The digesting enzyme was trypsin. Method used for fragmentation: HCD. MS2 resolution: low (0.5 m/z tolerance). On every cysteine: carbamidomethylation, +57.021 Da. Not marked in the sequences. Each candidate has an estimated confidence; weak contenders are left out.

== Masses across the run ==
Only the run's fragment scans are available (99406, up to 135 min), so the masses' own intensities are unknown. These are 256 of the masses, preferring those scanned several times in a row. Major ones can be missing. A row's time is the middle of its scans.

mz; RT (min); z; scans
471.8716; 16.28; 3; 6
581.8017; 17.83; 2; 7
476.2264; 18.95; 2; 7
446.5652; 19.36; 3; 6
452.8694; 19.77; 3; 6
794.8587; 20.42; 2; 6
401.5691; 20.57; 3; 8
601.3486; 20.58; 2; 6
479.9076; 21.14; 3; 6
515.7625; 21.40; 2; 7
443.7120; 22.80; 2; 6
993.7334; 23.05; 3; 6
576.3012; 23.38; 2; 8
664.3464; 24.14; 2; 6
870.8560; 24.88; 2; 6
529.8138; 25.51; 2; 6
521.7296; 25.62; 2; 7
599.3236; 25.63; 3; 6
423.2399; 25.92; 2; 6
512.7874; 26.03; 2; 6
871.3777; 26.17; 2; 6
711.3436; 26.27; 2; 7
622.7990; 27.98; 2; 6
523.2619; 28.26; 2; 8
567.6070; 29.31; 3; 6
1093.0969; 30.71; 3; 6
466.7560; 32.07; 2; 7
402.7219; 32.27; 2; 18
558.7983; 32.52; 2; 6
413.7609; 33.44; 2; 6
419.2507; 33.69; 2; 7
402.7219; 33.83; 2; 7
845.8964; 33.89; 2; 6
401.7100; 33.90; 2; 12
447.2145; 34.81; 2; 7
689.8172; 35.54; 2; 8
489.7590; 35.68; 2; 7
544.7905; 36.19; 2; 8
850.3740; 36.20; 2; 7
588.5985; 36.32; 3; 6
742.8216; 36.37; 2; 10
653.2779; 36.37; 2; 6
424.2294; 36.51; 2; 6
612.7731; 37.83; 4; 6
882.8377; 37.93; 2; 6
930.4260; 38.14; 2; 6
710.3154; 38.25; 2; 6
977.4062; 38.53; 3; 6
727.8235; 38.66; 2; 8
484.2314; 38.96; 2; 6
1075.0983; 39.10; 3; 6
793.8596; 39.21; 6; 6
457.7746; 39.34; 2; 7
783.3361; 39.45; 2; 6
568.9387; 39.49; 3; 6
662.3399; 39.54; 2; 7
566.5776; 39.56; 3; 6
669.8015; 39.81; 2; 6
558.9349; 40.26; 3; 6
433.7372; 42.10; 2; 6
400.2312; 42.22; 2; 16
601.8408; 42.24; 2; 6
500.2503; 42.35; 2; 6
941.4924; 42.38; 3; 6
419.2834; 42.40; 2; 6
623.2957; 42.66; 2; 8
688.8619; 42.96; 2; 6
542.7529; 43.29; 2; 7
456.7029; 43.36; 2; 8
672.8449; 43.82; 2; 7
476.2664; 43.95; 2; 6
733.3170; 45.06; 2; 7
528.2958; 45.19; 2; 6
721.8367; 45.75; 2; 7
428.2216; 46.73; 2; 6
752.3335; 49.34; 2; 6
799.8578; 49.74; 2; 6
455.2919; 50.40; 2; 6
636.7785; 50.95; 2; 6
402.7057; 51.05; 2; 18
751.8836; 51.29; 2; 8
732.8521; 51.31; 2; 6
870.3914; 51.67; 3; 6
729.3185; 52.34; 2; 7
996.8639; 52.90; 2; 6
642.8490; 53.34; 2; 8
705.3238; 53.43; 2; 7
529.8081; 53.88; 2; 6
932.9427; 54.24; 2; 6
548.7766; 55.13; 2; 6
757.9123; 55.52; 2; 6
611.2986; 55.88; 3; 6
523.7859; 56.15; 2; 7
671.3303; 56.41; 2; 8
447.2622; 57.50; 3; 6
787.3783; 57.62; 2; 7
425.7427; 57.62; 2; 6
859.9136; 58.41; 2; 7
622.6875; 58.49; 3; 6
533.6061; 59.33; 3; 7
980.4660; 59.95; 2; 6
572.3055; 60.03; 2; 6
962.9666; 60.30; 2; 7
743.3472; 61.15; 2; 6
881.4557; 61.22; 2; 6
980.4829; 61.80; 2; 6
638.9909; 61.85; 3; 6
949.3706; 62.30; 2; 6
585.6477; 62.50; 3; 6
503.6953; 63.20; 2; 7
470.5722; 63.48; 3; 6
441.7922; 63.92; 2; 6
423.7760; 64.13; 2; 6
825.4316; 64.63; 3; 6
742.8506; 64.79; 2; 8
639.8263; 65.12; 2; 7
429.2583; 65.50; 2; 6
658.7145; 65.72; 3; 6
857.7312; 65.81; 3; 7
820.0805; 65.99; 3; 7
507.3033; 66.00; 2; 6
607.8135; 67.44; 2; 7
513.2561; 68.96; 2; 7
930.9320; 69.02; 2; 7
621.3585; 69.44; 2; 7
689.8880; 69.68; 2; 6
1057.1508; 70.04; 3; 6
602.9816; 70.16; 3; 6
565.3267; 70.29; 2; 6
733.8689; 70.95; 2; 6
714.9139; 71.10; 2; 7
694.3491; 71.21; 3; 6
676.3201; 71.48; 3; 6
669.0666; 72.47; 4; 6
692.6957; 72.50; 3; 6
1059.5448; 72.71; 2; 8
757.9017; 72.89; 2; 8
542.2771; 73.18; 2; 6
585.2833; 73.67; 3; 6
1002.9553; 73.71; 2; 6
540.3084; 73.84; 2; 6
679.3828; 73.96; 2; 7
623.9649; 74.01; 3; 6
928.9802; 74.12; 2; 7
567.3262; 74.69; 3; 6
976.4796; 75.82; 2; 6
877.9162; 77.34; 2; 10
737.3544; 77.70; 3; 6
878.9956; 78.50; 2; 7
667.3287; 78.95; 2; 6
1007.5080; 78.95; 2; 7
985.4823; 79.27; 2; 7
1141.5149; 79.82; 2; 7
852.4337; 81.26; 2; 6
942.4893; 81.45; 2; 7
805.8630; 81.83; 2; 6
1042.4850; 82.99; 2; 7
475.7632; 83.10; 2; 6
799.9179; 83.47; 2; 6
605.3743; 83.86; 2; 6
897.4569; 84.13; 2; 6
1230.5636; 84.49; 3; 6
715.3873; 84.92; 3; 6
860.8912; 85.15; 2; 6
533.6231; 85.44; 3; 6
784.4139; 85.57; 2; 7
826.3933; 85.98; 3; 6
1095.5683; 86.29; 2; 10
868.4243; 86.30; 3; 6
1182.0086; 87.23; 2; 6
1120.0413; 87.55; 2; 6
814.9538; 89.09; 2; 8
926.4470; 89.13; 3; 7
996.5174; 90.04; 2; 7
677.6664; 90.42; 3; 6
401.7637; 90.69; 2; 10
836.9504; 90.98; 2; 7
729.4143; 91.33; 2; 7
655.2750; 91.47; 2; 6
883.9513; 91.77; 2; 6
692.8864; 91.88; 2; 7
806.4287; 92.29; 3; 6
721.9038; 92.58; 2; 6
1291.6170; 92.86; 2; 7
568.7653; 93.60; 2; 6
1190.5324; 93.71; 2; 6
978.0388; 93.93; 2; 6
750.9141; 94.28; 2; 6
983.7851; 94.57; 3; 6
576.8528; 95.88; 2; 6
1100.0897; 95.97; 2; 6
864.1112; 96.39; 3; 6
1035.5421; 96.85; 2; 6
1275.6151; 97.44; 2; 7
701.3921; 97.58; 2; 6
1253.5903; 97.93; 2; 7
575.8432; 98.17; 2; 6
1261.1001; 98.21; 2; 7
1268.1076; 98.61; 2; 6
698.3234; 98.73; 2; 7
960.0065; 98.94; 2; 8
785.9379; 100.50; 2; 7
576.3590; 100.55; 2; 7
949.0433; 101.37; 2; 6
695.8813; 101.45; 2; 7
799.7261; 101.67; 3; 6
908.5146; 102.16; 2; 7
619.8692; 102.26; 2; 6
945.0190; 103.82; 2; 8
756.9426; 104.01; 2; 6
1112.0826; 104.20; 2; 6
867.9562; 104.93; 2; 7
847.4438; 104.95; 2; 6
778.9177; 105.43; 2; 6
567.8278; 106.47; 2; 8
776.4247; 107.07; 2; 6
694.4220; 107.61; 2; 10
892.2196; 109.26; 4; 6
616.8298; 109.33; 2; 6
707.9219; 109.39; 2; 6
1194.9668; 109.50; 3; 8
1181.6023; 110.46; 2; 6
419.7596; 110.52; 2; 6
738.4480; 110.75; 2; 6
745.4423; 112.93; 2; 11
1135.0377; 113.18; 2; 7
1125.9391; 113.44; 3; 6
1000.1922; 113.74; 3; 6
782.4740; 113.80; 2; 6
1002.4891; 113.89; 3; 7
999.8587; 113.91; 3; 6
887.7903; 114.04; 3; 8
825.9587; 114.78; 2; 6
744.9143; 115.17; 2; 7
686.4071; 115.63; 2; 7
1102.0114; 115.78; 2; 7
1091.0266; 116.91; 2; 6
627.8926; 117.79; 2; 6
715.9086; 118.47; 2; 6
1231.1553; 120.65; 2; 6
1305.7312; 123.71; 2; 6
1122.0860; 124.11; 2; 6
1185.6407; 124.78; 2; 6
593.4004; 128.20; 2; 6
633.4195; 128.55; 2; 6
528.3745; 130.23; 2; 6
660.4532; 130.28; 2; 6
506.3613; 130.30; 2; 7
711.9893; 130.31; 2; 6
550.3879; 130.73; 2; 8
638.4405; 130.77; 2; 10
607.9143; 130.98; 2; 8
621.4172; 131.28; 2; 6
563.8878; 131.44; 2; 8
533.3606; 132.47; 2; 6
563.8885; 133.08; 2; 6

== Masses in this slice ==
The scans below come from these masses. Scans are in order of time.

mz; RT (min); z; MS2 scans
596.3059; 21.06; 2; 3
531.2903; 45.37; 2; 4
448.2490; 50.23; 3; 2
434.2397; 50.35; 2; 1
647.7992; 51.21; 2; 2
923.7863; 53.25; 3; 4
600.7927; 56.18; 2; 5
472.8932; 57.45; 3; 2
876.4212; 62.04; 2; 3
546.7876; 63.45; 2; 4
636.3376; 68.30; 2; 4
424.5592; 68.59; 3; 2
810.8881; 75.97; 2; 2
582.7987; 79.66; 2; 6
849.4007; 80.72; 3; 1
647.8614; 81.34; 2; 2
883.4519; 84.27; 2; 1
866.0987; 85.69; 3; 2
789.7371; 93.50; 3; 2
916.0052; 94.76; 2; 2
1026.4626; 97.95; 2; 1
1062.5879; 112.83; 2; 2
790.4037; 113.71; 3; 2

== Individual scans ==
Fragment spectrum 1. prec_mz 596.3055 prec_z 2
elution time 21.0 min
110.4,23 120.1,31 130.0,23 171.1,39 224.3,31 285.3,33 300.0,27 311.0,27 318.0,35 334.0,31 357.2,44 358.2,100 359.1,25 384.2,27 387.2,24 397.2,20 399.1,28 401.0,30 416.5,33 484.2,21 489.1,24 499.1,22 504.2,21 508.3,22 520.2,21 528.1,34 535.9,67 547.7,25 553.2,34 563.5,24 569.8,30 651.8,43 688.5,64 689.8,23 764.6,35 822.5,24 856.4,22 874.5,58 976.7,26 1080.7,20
Peptide: VAM[Oxidation]VSPANTGTK (high)
Assigned peaks: 688.5 y7+ | 874.5 y9+ | 171.1 b2+ | 318.0 b3+ | 399.1 b4-H2O+ | 300.0 b3-H2O+ | 130.0 y1-NH3+ | 856.4 y9-H2O+ | 504.2 b5+ | 520.2 y5+

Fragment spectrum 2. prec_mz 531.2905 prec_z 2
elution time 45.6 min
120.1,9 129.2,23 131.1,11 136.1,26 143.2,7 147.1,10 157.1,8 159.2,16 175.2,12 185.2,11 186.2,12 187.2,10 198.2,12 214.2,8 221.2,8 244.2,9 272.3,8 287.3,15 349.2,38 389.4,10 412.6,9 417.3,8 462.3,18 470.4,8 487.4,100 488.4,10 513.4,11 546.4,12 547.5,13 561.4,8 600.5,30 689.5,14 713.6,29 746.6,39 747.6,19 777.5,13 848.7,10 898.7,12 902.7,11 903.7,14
Peptide: YGQLIPSQR (very high)
Assigned peaks: 487.4 y4+ | 349.2 b3+ | 600.5 y5+ | 713.6 y6+ | 462.3 b4+ | 175.2 y1+ | 898.7 y8+ | 488.4 y4+ isotope | 244.2 y4++ | 470.4 y4-NH3+ | 157.1 y1-H2O+ | 221.2 b2+

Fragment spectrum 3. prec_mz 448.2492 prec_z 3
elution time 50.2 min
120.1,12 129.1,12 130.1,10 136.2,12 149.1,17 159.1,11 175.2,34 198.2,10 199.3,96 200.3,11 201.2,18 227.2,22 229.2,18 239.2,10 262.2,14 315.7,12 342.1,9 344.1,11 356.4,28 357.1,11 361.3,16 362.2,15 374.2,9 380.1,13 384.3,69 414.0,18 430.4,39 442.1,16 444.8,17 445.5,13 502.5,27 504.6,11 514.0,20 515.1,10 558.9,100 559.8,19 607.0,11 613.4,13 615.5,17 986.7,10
Peptide: LILDEEAEVRR (very high)
Assigned peaks: 558.9 y9++ | 199.3 a2+ | 430.4 y3+ | 175.2 y1+ | 502.5 y8++ | 227.2 b2+ | 444.8 y7++ | 615.5 y10++ | 613.4 y5-NH3+ | 315.7 y5++

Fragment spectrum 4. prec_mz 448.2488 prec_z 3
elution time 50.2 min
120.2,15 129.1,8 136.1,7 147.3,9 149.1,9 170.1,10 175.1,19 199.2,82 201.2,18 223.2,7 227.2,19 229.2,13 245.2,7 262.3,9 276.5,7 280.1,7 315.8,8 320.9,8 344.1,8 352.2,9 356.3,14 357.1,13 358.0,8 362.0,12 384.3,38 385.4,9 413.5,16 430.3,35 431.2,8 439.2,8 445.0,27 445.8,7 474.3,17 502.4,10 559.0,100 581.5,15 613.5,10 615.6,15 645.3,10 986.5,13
Same precursor as scan 3 and at about the same time. The peaks in common include that scan's b2+, y1+, y3+, y5++, y7++, y8++, y9++ and y10++.
Peptide: LILDEEAEVRR (very high)
Assigned peaks: 559.0 y9++ | 199.2 a2+ | 430.3 y3+ | 445.0 y7++ | 175.1 y1+ | 227.2 b2+ | 615.6 y10++ | 502.4 y8++ | 315.8 y5++ | 431.2 y3+ isotope | 280.1 y4++

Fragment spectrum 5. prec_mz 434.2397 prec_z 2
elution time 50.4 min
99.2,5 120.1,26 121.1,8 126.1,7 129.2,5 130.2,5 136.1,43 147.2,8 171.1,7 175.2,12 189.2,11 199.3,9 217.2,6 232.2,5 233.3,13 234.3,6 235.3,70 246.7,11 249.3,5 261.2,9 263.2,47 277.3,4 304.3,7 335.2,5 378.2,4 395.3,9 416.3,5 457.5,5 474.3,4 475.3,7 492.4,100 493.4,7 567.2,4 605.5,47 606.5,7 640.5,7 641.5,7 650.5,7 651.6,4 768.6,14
Peptide: VYLPYGR (very high)
Assigned peaks: 492.4 y4+ | 235.3 a2+ | 263.2 b2+ | 605.5 y5+ | 136.1 imm(Y) | 768.6 y6+ | 175.2 y1+ | 246.7 y4++ | 395.3 y3+ | 475.3 y4-NH3+ | 493.4 y4+ isotope | 606.5 y5+ isotope | 232.2 y2+ | 378.2 y3-NH3+

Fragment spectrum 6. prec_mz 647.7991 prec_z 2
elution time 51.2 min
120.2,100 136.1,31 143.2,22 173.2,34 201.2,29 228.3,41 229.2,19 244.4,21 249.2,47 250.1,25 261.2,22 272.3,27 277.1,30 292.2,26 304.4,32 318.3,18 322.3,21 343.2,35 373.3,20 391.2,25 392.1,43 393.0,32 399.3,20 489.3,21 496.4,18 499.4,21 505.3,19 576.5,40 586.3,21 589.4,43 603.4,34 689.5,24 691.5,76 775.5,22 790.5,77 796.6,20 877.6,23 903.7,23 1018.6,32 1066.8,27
Peptide: FEDLVDGESQR (very high)
Assigned peaks: 790.5 y7+ | 691.5 y6+ | 249.2 a2+ | 392.1 b3+ | 576.5 y5+ | 1018.6 y9+ | 903.7 y8+ | 373.3 y3-NH3+ | 505.3 b4+

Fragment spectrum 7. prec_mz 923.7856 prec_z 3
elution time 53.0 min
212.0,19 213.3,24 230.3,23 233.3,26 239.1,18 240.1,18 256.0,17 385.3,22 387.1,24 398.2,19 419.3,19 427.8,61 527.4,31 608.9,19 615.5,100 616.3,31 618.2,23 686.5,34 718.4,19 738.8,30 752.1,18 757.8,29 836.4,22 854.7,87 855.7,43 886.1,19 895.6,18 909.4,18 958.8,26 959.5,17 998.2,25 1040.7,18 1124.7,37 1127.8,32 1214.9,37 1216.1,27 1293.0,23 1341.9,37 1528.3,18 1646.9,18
Peptide: TERPATAPATQESSQSSDAPAAPVFPR (high)
Assigned peaks: 615.5 y5+ | 854.7 y8+ | 427.8 y8++ | 855.7 y8+ isotope | 1214.9 y12+ | 1124.7 b11+ | 686.5 y6+ | 1127.8 y11+ | 527.4 a5+ | 616.3 y5+ isotope | 757.8 y7+ | 958.8 b19++ | 998.2 b20-H2O++ | 213.3 b2-H2O+ | 419.3 y3+ | 1040.7 y10+ | 895.6 b9+

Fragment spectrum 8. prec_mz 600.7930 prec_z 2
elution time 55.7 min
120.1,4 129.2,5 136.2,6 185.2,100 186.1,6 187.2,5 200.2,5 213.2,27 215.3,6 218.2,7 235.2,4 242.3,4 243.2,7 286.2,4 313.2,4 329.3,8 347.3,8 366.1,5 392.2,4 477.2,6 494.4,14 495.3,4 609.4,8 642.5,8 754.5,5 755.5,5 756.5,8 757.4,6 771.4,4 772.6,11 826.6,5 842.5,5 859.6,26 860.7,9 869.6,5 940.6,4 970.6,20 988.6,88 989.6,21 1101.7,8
Peptide: VIESYDFEAK (very high)
Assigned peaks: 185.2 a2+ | 988.6 y8+ | 213.2 b2+ | 859.6 y7+ | 989.6 y8+ isotope | 970.6 y8-H2O+ | 494.4 y4+ | 772.6 y6+ | 860.7 y7+ isotope | 329.3 y3-H2O+ | 609.4 y5+ | 1101.7 y9+ | 347.3 y3+ | 218.2 y2+ | 136.2 imm(Y) | 755.5 y6-NH3+ | 826.6 a7+ | 129.2 y1-H2O+ | 200.2 y2-H2O+ | 754.5 y6-H2O+ | 842.5 y7-NH3+ | 495.3 y4+ isotope | 120.1 imm(F)

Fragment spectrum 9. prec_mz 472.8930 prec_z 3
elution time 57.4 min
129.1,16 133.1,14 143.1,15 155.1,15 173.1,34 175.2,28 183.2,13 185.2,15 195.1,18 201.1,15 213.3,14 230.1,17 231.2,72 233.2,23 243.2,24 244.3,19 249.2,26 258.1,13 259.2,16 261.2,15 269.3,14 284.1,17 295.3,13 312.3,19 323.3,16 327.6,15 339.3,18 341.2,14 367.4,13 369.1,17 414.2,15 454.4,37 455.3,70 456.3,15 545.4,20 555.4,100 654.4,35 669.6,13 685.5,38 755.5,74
Peptide: EFDNGVTVGWHR (very high)
Assigned peaks: 555.4 y4+ | 755.5 y6+ | 654.4 y5+ | 175.2 y1+ | 249.2 a2+ | 312.3 y2+ | 259.2 b2-H2O+

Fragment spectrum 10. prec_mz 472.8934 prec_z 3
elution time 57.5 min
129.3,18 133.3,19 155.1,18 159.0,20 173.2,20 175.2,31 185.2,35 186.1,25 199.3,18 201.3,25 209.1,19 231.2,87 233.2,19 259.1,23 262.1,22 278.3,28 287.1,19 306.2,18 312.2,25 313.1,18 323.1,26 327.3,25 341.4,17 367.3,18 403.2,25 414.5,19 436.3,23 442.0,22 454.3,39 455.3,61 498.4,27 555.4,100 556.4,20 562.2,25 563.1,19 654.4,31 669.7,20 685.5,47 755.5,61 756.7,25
The same precursor as scan 9 and at about the same time. The peaks in common include scan 9's y1+, y2+, y4+, y5+ and y6+.
Peptide: EFDNGVTVGWHR (very high)
Assigned peaks: 555.4 y4+ | 755.5 y6+ | 175.2 y1+ | 654.4 y5+ | 278.3 y4++ | 498.4 y3+ | 756.7 y6+ isotope | 312.2 y2+ | 259.1 b2-H2O+ | 556.4 y4+ isotope

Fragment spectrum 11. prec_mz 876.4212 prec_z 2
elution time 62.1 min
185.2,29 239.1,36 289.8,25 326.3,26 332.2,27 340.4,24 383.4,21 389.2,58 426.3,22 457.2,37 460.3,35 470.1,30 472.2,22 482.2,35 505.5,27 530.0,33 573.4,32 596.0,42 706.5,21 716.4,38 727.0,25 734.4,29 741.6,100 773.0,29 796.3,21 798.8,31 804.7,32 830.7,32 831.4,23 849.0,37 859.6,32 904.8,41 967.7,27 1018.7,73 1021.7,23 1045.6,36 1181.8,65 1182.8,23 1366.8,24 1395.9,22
Peptide: GAN[Deamidated]GGGGVYNYPALAGNAK (high)
Assigned peaks: 741.6 y8+ | 1018.7 y10+ | 1181.8 y11+ | 389.2 y4+ | 904.8 y9+ | 716.4 b9-H2O+ | 460.3 y5+ | 573.4 y6+ | 734.4 b9+ | 332.2 y3+ | 340.4 b5-H2O+ | 1182.8 y11+ isotope | 472.2 b7+ | 706.5 a9+

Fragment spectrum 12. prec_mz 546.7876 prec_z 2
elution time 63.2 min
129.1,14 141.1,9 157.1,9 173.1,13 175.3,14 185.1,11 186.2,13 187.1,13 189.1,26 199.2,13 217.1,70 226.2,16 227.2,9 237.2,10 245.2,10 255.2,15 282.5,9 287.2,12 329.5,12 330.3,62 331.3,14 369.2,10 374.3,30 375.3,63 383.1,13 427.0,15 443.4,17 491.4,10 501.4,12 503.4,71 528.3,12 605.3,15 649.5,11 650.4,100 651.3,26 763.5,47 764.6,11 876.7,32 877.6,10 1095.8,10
Peptide: SELLFGAAER (very high)
Assigned peaks: 650.4 y6+ | 503.4 y5+ | 217.1 b2+ | 375.3 y3+ | 330.3 b3+ | 763.5 y7+ | 876.7 y8+ | 189.1 a2+ | 651.3 y6+ isotope | 443.4 b4+ | 175.3 y1+ | 199.2 b2-H2O+ | 287.2 y2-NH3+ | 764.6 y7+ isotope | 877.6 y8+ isotope | 157.1 y1-H2O+

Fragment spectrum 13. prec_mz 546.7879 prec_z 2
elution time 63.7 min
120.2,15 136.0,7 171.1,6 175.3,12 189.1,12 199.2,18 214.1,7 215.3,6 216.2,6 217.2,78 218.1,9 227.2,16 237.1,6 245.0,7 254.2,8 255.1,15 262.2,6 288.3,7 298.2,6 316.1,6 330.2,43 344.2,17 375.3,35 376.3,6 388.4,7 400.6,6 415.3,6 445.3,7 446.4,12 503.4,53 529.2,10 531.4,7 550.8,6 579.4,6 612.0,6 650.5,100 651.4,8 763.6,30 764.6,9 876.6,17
The same precursor as scan 12. The peaks in common include that scan's b2+, b3+, y1+, y3+, y5+, y6+, y7+ and y8+.
Peptide: SELLFGAAER (very high)
Assigned peaks: 650.5 y6+ | 217.2 b2+ | 503.4 y5+ | 330.2 b3+ | 375.3 y3+ | 763.6 y7+ | 199.2 b2-H2O+ | 876.6 y8+ | 120.2 imm(F) | 189.1 a2+ | 446.4 y4+ | 175.3 y1+ | 764.6 y7+ isotope | 651.4 y6+ isotope | 376.3 y3+ isotope | 415.3 a4+

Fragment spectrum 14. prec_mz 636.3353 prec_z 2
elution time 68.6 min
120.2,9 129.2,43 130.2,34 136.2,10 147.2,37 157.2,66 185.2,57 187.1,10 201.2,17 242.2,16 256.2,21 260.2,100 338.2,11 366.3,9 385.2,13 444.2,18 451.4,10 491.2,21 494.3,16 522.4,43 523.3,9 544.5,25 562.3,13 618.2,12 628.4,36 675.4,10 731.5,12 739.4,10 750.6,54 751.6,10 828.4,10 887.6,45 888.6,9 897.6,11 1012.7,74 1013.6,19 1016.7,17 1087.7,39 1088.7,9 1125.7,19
Peptide: ALAEHLDFDLK (very high)
Assigned peaks: 260.2 y2+ | 1012.7 b9+ | 157.2 a2+ | 185.2 b2+ | 750.6 y6+ | 887.6 y7+ | 522.4 y4+ or b5+ | 129.2 y1-H2O+ | 1087.7 y9+ | 147.2 y1+ | 544.5 y9++ | 256.2 b3+ | 1125.7 b10+ | 1013.6 b9+ isotope | 444.2 y7++ | 1016.7 y8+ | 242.2 y2-H2O+ | 385.2 b4+ | 897.6 b8+ | 751.6 y6+ isotope | 888.6 y7+ isotope | 120.2 imm(F) | 1088.7 y9+ isotope

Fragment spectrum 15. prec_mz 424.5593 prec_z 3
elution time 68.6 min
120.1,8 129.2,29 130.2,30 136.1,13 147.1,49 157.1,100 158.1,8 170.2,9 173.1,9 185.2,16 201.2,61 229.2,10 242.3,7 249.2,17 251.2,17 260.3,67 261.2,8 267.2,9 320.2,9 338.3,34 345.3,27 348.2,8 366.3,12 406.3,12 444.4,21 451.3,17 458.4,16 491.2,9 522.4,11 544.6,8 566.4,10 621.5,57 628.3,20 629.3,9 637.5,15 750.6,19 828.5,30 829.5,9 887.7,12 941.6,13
Same neutral mass as scan 14, at another charge and at about the same time. Shared peaks include scan 14's b2+, y1+, y2+, y7+, y7++ and y9++.
Peptide: ALAEHLDFDLK (very high)
Assigned peaks: 157.1 a2+ | 260.3 y2+ | 147.1 y1+ | 130.2 y1-NH3+ | 444.4 y7++ | 750.6 y6+ or b7+ | 185.2 b2+ | 637.5 y5+ | 887.7 y7+ | 522.4 y4+ or b5+ | 544.6 y9++ | 120.1 imm(F) | 242.3 y2-H2O+

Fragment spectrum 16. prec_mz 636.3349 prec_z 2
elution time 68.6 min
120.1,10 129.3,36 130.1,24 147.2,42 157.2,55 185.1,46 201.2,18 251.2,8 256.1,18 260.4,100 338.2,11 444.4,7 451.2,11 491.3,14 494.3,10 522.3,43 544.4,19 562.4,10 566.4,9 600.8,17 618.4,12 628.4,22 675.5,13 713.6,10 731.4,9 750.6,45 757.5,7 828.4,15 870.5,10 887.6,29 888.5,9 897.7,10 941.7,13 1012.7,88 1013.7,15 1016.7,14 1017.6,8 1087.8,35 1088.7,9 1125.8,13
The same precursor as scan 14 and at about the same time. Shared peaks include scan 14's y1+, y2+, y6+, y7+, y7++, y8+, y9+ and y9++.
Peptide: ALAEHLDFDLK (very high)
Assigned peaks: 260.4 y2+ | 1012.7 b9+ | 157.2 a2+ | 185.1 b2+ | 750.6 y6+ | 522.3 y4+ or b5+ | 147.2 y1+ | 129.3 y1-H2O+ | 1087.8 y9+ | 887.6 y7+ | 544.4 y9++ | 256.1 b3+ | 1013.7 b9+ isotope | 1016.7 y8+ | 1125.8 b10+ | 870.5 y7-NH3+ | 897.7 b8+ | 120.1 imm(F) | 1088.7 y9+ isotope | 888.5 y7+ isotope | 1017.6 y8+ isotope | 444.4 y7++

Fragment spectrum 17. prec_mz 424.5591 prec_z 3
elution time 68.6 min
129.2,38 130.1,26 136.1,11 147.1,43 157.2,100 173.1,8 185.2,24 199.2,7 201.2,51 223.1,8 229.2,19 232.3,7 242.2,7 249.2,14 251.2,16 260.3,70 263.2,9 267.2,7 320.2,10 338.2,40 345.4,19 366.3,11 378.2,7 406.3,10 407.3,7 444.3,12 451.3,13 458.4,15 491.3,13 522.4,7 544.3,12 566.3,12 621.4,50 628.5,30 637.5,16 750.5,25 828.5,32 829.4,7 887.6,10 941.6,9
The same neutral mass as scan 16, in a different charge state and at about the same time. Recurring here: that scan's b2+, y1+, y2+, y7+, y7++ and y9++.
Peptide: ALAEHLDFDLK (very high)
Assigned peaks: 157.2 a2+ | 260.3 y2+ | 147.1 y1+ | 129.2 y1-H2O+ | 750.5 y6+ or b7+ | 185.2 b2+ | 637.5 y5+ | 444.3 y7++ | 544.3 y9++ | 887.6 y7+ | 242.2 y2-H2O+

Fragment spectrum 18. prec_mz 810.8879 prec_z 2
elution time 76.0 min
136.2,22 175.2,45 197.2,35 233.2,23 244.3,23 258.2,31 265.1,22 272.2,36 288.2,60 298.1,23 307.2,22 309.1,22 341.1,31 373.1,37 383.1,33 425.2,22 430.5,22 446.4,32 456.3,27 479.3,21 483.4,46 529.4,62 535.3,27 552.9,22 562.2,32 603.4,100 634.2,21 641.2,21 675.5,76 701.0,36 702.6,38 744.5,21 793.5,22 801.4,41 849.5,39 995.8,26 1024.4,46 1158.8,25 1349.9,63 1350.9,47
Peptide: SALPDCQFVEADIR (high)
Assigned peaks: 603.4 y5+ | 675.5 y11++ | 1349.9 y11+ | 288.2 y2+ | 1350.9 y11+ isotope | 175.2 y1+ | 801.4 precursor-H2O++ | 849.5 y7+ | 702.6 y6+ | 272.2 b3+ | 456.3 a5+ or y4-H2O+ | 244.3 a3+ | 425.2 y7++

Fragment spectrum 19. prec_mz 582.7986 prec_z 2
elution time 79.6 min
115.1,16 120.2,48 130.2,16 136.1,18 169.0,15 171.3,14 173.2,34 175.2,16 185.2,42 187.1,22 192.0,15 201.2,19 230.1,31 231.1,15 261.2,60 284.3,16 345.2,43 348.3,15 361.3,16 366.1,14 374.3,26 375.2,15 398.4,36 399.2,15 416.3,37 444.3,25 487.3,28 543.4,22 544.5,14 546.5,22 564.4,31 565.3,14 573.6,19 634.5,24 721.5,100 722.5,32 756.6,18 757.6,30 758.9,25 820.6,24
Peptide: GGDDVSFLLGGK (very high)
Assigned peaks: 721.5 y7+ | 261.2 y3+ | 120.2 imm(F) | 345.2 b4+ | 416.3 a5+ | 722.5 y7+ isotope | 230.1 b3+ | 487.3 y5+ | 374.3 y4+ | 444.3 b5+ | 820.6 y8+ | 634.5 y6+ | 187.1 y2-NH3+ | 130.2 y1-NH3+ | 115.1 b2+ | 361.3 y7++

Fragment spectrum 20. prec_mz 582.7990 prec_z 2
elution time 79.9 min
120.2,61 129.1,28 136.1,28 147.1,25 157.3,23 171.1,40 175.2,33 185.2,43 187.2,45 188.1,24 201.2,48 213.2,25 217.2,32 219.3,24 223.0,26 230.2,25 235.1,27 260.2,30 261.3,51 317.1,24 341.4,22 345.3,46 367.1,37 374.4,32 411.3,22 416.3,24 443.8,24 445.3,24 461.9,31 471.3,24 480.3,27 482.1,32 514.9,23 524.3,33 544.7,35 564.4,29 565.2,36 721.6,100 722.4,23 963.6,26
Same precursor as scan 19 and at about the same time. The peaks in common include scan 19's b3+, b4+, y3+, y4+ and y7+.
Peptide: GGDDVSFLLGGK (very high)
Assigned peaks: 721.6 y7+ | 120.2 imm(F) | 261.3 y3+ | 345.3 b4+ | 374.4 y4+ | 129.1 y1-H2O+ | 230.2 b3+ | 147.1 y1+ | 416.3 a5+ | 317.1 a4+ | 722.4 y7+ isotope

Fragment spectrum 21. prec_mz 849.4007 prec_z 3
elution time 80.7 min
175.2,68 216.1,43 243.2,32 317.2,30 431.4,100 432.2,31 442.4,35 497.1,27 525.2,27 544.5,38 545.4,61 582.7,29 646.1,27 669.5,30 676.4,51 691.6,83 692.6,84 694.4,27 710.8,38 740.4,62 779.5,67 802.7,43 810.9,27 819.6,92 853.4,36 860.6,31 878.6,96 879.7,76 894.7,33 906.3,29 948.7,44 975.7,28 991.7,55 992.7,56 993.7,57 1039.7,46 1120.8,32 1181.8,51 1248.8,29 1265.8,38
Peptide: SQEAIDHLVSQGVAADALTSDM[Oxidation]DR with an M+1 precursor (high)
Assigned peaks: 175.2 y1+ | 740.4 y6+ | 993.7 b9+ | 1181.8 y11+ | 1039.7 y9+ | 216.1 b2+ | 1265.8 b12+ | 853.4 y7+ | 894.7 b8+ | 669.5 y13++ | 317.2 a3+ | 1248.8 b12-NH3+ | 975.7 b9-H2O+

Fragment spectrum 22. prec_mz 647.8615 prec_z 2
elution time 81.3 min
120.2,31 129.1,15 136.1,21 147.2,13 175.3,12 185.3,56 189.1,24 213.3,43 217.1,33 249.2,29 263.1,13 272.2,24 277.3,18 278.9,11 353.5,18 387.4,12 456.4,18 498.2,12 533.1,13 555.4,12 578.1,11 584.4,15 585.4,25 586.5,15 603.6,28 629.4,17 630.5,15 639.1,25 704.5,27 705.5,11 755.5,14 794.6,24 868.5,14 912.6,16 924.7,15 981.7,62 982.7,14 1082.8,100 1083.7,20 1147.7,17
Peptide: VLTGGYTFALPR (very high)
Assigned peaks: 1082.8 y10+ | 981.7 y9+ | 185.3 a2+ | 213.3 b2+ | 120.2 imm(F) | 704.5 y6+ | 639.1 precursor-H2O++ | 272.2 y2+ | 136.1 imm(Y) | 1083.7 y10+ isotope | 456.4 y4+ | 924.7 y8+ | 982.7 y9+ isotope | 533.1 y10-H2O++ | 175.3 y1+ | 705.5 y6+ isotope

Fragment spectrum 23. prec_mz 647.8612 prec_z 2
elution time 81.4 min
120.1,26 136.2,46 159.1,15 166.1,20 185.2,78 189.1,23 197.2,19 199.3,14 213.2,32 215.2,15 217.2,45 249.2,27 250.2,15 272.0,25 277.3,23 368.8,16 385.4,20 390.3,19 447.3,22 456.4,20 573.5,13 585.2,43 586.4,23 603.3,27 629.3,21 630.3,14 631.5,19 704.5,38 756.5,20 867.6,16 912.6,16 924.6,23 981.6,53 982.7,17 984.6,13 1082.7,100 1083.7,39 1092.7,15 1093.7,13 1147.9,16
The same precursor as scan 22 and at about the same time. Shared peaks include that scan's b2+, y4+, y6+, y8+, y9+ and y10+.
Peptide: VLTGGYTFALPR (very high)
Assigned peaks: 1082.7 y10+ | 185.2 a2+ | 981.6 y9+ | 136.2 imm(Y) | 1083.7 y10+ isotope | 704.5 y6+ | 213.2 b2+ | 603.3 y5+ | 120.1 imm(F) | 924.6 y8+ | 385.4 y3+ | 456.4 y4+ | 982.7 y9+ isotope | 867.6 y7+ | 573.5 b6-H2O+

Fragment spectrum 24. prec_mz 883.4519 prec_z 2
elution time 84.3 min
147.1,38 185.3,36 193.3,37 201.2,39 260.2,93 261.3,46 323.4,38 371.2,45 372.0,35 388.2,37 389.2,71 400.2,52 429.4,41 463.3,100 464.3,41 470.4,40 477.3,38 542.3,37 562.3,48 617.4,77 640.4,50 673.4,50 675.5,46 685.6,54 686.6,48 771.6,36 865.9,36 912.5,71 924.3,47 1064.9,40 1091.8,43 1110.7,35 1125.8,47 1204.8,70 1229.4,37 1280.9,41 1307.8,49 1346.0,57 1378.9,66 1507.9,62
Peptide: [Gln->pyro-Glu]-QLTHVLSDDSVAEQLK (moderate)
Assigned peaks: 463.3 b4+ | 260.2 y2+ | 1204.8 y11+ | 1378.9 b13+ | 562.3 b5+ | 675.5 b6+ | 1091.8 y10+ | 464.3 b4+ isotope | 147.1 y1+ | 388.2 y3+ | 771.6 y14++

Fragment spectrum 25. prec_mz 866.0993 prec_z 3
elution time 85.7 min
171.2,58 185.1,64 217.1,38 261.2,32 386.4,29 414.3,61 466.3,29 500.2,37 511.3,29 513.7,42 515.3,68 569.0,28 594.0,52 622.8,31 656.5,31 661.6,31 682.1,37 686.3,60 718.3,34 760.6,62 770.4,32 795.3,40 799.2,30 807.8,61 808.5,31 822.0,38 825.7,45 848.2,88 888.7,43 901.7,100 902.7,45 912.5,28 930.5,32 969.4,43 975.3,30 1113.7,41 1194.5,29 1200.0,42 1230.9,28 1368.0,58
Peptide: VVGDAAFIAGGSAIHDDVPEGAMAVAR (high)
Assigned peaks: 901.7 y9+ or b10+ | 1368.0 y13+ | 969.4 y20++ | 1200.0 y25++ | 513.7 b6+ | 1113.7 y23++ | 799.2 b17++ | 912.5 y19++ | 1230.9 y12+

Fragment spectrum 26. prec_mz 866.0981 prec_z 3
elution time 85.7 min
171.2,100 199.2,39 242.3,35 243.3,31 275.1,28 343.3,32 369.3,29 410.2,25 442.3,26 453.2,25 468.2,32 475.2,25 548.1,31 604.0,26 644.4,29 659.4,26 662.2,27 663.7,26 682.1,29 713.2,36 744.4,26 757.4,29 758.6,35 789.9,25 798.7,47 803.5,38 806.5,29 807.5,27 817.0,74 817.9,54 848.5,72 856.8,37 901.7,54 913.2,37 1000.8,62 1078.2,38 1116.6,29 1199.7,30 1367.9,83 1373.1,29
Peptide: VVGDAAFIAGGSAIHDDVPEGAMAVAR (high)
Assigned peaks: 171.2 a2+ | 1367.9 y13+ | 848.5 y17++ or b18++ | 1000.8 y10+ | 901.7 y9+ or b10+ | 199.2 b2+ | 1078.2 y22++ | 1199.7 y25++ | 1116.6 b13+ | 442.3 b5+

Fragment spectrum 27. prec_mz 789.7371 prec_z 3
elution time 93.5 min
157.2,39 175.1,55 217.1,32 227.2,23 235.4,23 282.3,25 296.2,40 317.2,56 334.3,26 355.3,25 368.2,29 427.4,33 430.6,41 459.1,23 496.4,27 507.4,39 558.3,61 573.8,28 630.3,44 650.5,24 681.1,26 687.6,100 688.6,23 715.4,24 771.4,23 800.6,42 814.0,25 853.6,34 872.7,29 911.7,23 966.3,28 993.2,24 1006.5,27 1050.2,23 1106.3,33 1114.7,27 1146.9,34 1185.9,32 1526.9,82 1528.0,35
Peptide: VGLLYGTHPEDADQALEQLAAR (very high)
Assigned peaks: 687.6 y6+ | 1526.9 y14+ | 558.3 y5+ | 317.2 y3+ | 175.1 y1+ | 800.6 y7+ | 430.6 y4+ | 157.2 b2+ | 1528.0 y14+ isotope | 1106.3 y20++ | 1185.9 y11+ | 1114.7 y10+ | 355.3 a4+ | 993.2 y18++ | 715.4 y13++ | 911.7 y17++ | 688.6 y6+ isotope

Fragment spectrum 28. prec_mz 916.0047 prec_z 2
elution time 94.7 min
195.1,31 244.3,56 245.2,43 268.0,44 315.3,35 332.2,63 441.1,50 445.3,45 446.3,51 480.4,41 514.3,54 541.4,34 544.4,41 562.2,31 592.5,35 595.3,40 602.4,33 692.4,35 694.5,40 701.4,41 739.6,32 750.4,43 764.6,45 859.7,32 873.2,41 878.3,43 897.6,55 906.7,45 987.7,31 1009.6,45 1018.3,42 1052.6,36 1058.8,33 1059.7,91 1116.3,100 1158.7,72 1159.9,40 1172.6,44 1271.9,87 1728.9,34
Peptide: LNPSFIVTVTDVSNVPK with an M+1 precursor (high)
Assigned peaks: 1059.7 y10+ | 1271.9 y12+ | 1158.7 y11+ | 244.3 y2+ | 906.7 precursor-H2O++ | 544.4 y5+ | 1159.9 y11+ isotope | 541.4 b5-H2O+

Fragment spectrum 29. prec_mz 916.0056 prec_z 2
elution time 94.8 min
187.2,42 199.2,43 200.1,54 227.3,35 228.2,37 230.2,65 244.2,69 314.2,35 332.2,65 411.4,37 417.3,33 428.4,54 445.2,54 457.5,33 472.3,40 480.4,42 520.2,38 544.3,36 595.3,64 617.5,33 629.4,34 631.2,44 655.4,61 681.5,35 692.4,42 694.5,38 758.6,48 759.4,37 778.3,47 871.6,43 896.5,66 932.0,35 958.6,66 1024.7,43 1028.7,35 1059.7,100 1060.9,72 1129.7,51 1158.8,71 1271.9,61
Peptide: LNPSFIVTVTDVSNVPK with an M+1 precursor (very high)
Assigned peaks: 1059.7 y10+ | 1158.8 y11+ | 244.2 y2+ | 958.6 y9+ | 655.4 b6-NH3+ | 1271.9 y12+ | 200.1 a2+ | 758.6 y7+ | 228.2 b2+ | 544.3 y5+ | 457.5 y4+

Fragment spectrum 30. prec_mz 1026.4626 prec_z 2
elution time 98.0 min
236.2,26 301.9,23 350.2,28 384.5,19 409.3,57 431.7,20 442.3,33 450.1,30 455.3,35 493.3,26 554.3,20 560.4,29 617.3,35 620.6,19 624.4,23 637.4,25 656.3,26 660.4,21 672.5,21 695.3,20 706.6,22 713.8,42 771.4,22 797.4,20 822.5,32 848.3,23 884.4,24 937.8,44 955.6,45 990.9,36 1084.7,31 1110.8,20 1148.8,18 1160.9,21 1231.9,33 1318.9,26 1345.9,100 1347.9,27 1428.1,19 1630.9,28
Peptide: none found

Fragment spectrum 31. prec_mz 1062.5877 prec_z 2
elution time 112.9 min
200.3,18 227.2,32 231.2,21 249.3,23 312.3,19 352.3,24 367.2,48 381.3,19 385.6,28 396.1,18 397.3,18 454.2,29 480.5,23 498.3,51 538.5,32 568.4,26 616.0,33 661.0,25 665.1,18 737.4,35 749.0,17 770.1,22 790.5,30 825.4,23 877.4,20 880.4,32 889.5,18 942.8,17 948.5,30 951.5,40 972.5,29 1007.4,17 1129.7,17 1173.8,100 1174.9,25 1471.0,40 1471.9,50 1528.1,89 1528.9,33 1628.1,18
Peptide: LLAQGRSVLILAPDHAT[Phospho]LR (very low)
Assigned peaks: 227.2 b2+ | 825.4 b8+ | 889.5 y7+

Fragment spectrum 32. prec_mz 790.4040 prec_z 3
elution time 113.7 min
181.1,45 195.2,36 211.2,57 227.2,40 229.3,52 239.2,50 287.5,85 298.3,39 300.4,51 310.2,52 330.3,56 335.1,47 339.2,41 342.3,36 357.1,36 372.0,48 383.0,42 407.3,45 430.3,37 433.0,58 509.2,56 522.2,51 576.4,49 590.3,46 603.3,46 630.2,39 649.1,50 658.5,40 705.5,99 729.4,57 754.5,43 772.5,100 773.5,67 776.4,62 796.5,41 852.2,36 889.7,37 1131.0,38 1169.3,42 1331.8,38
Peptide: NVQVAEGEVIEAGALLADASEGAR (high)
Assigned peaks: 705.5 y7+ | 776.4 y8+ | 649.1 b13++ | 590.3 y6+ | 889.7 y9+ | 342.3 b3+

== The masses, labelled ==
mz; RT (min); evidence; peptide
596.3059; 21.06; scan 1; VAM[Oxidation]VSPANTGTK
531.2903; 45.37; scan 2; YGQLIPSQR
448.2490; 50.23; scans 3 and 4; LILDEEAEVRR
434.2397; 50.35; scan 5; VYLPYGR
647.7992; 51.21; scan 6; FEDLVDGESQR
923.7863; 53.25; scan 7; TERPATAPATQESSQSSDAPAAPVFPR
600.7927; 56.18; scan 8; VIESYDFEAK
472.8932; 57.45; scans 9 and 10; EFDNGVTVGWHR
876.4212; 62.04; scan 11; GAN[Deamidated]GGGGVYNYPALAGNAK
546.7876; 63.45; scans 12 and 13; SELLFGAAER
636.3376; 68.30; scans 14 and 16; ALAEHLDFDLK
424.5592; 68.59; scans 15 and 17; ALAEHLDFDLK
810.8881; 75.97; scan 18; SALPDCQFVEADIR
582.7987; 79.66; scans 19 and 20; GGDDVSFLLGGK
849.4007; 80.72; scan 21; SQEAIDHLVSQGVAADALTSDM[Oxidation]DR with an M+1 precursor
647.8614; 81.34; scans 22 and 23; VLTGGYTFALPR
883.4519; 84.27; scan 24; [Gln->pyro-Glu]-QLTHVLSDDSVAEQLK (uncertain)
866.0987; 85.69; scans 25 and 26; VVGDAAFIAGGSAIHDDVPEGAMAVAR
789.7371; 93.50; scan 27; VGLLYGTHPEDADQALEQLAAR
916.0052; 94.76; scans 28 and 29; LNPSFIVTVTDVSNVPK with an M+1 precursor
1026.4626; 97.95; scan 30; no label
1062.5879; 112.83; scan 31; LLAQGRSVLILAPDHAT[Phospho]LR (only a guess)
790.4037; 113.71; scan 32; NVQVAEGEVIEAGALLADASEGAR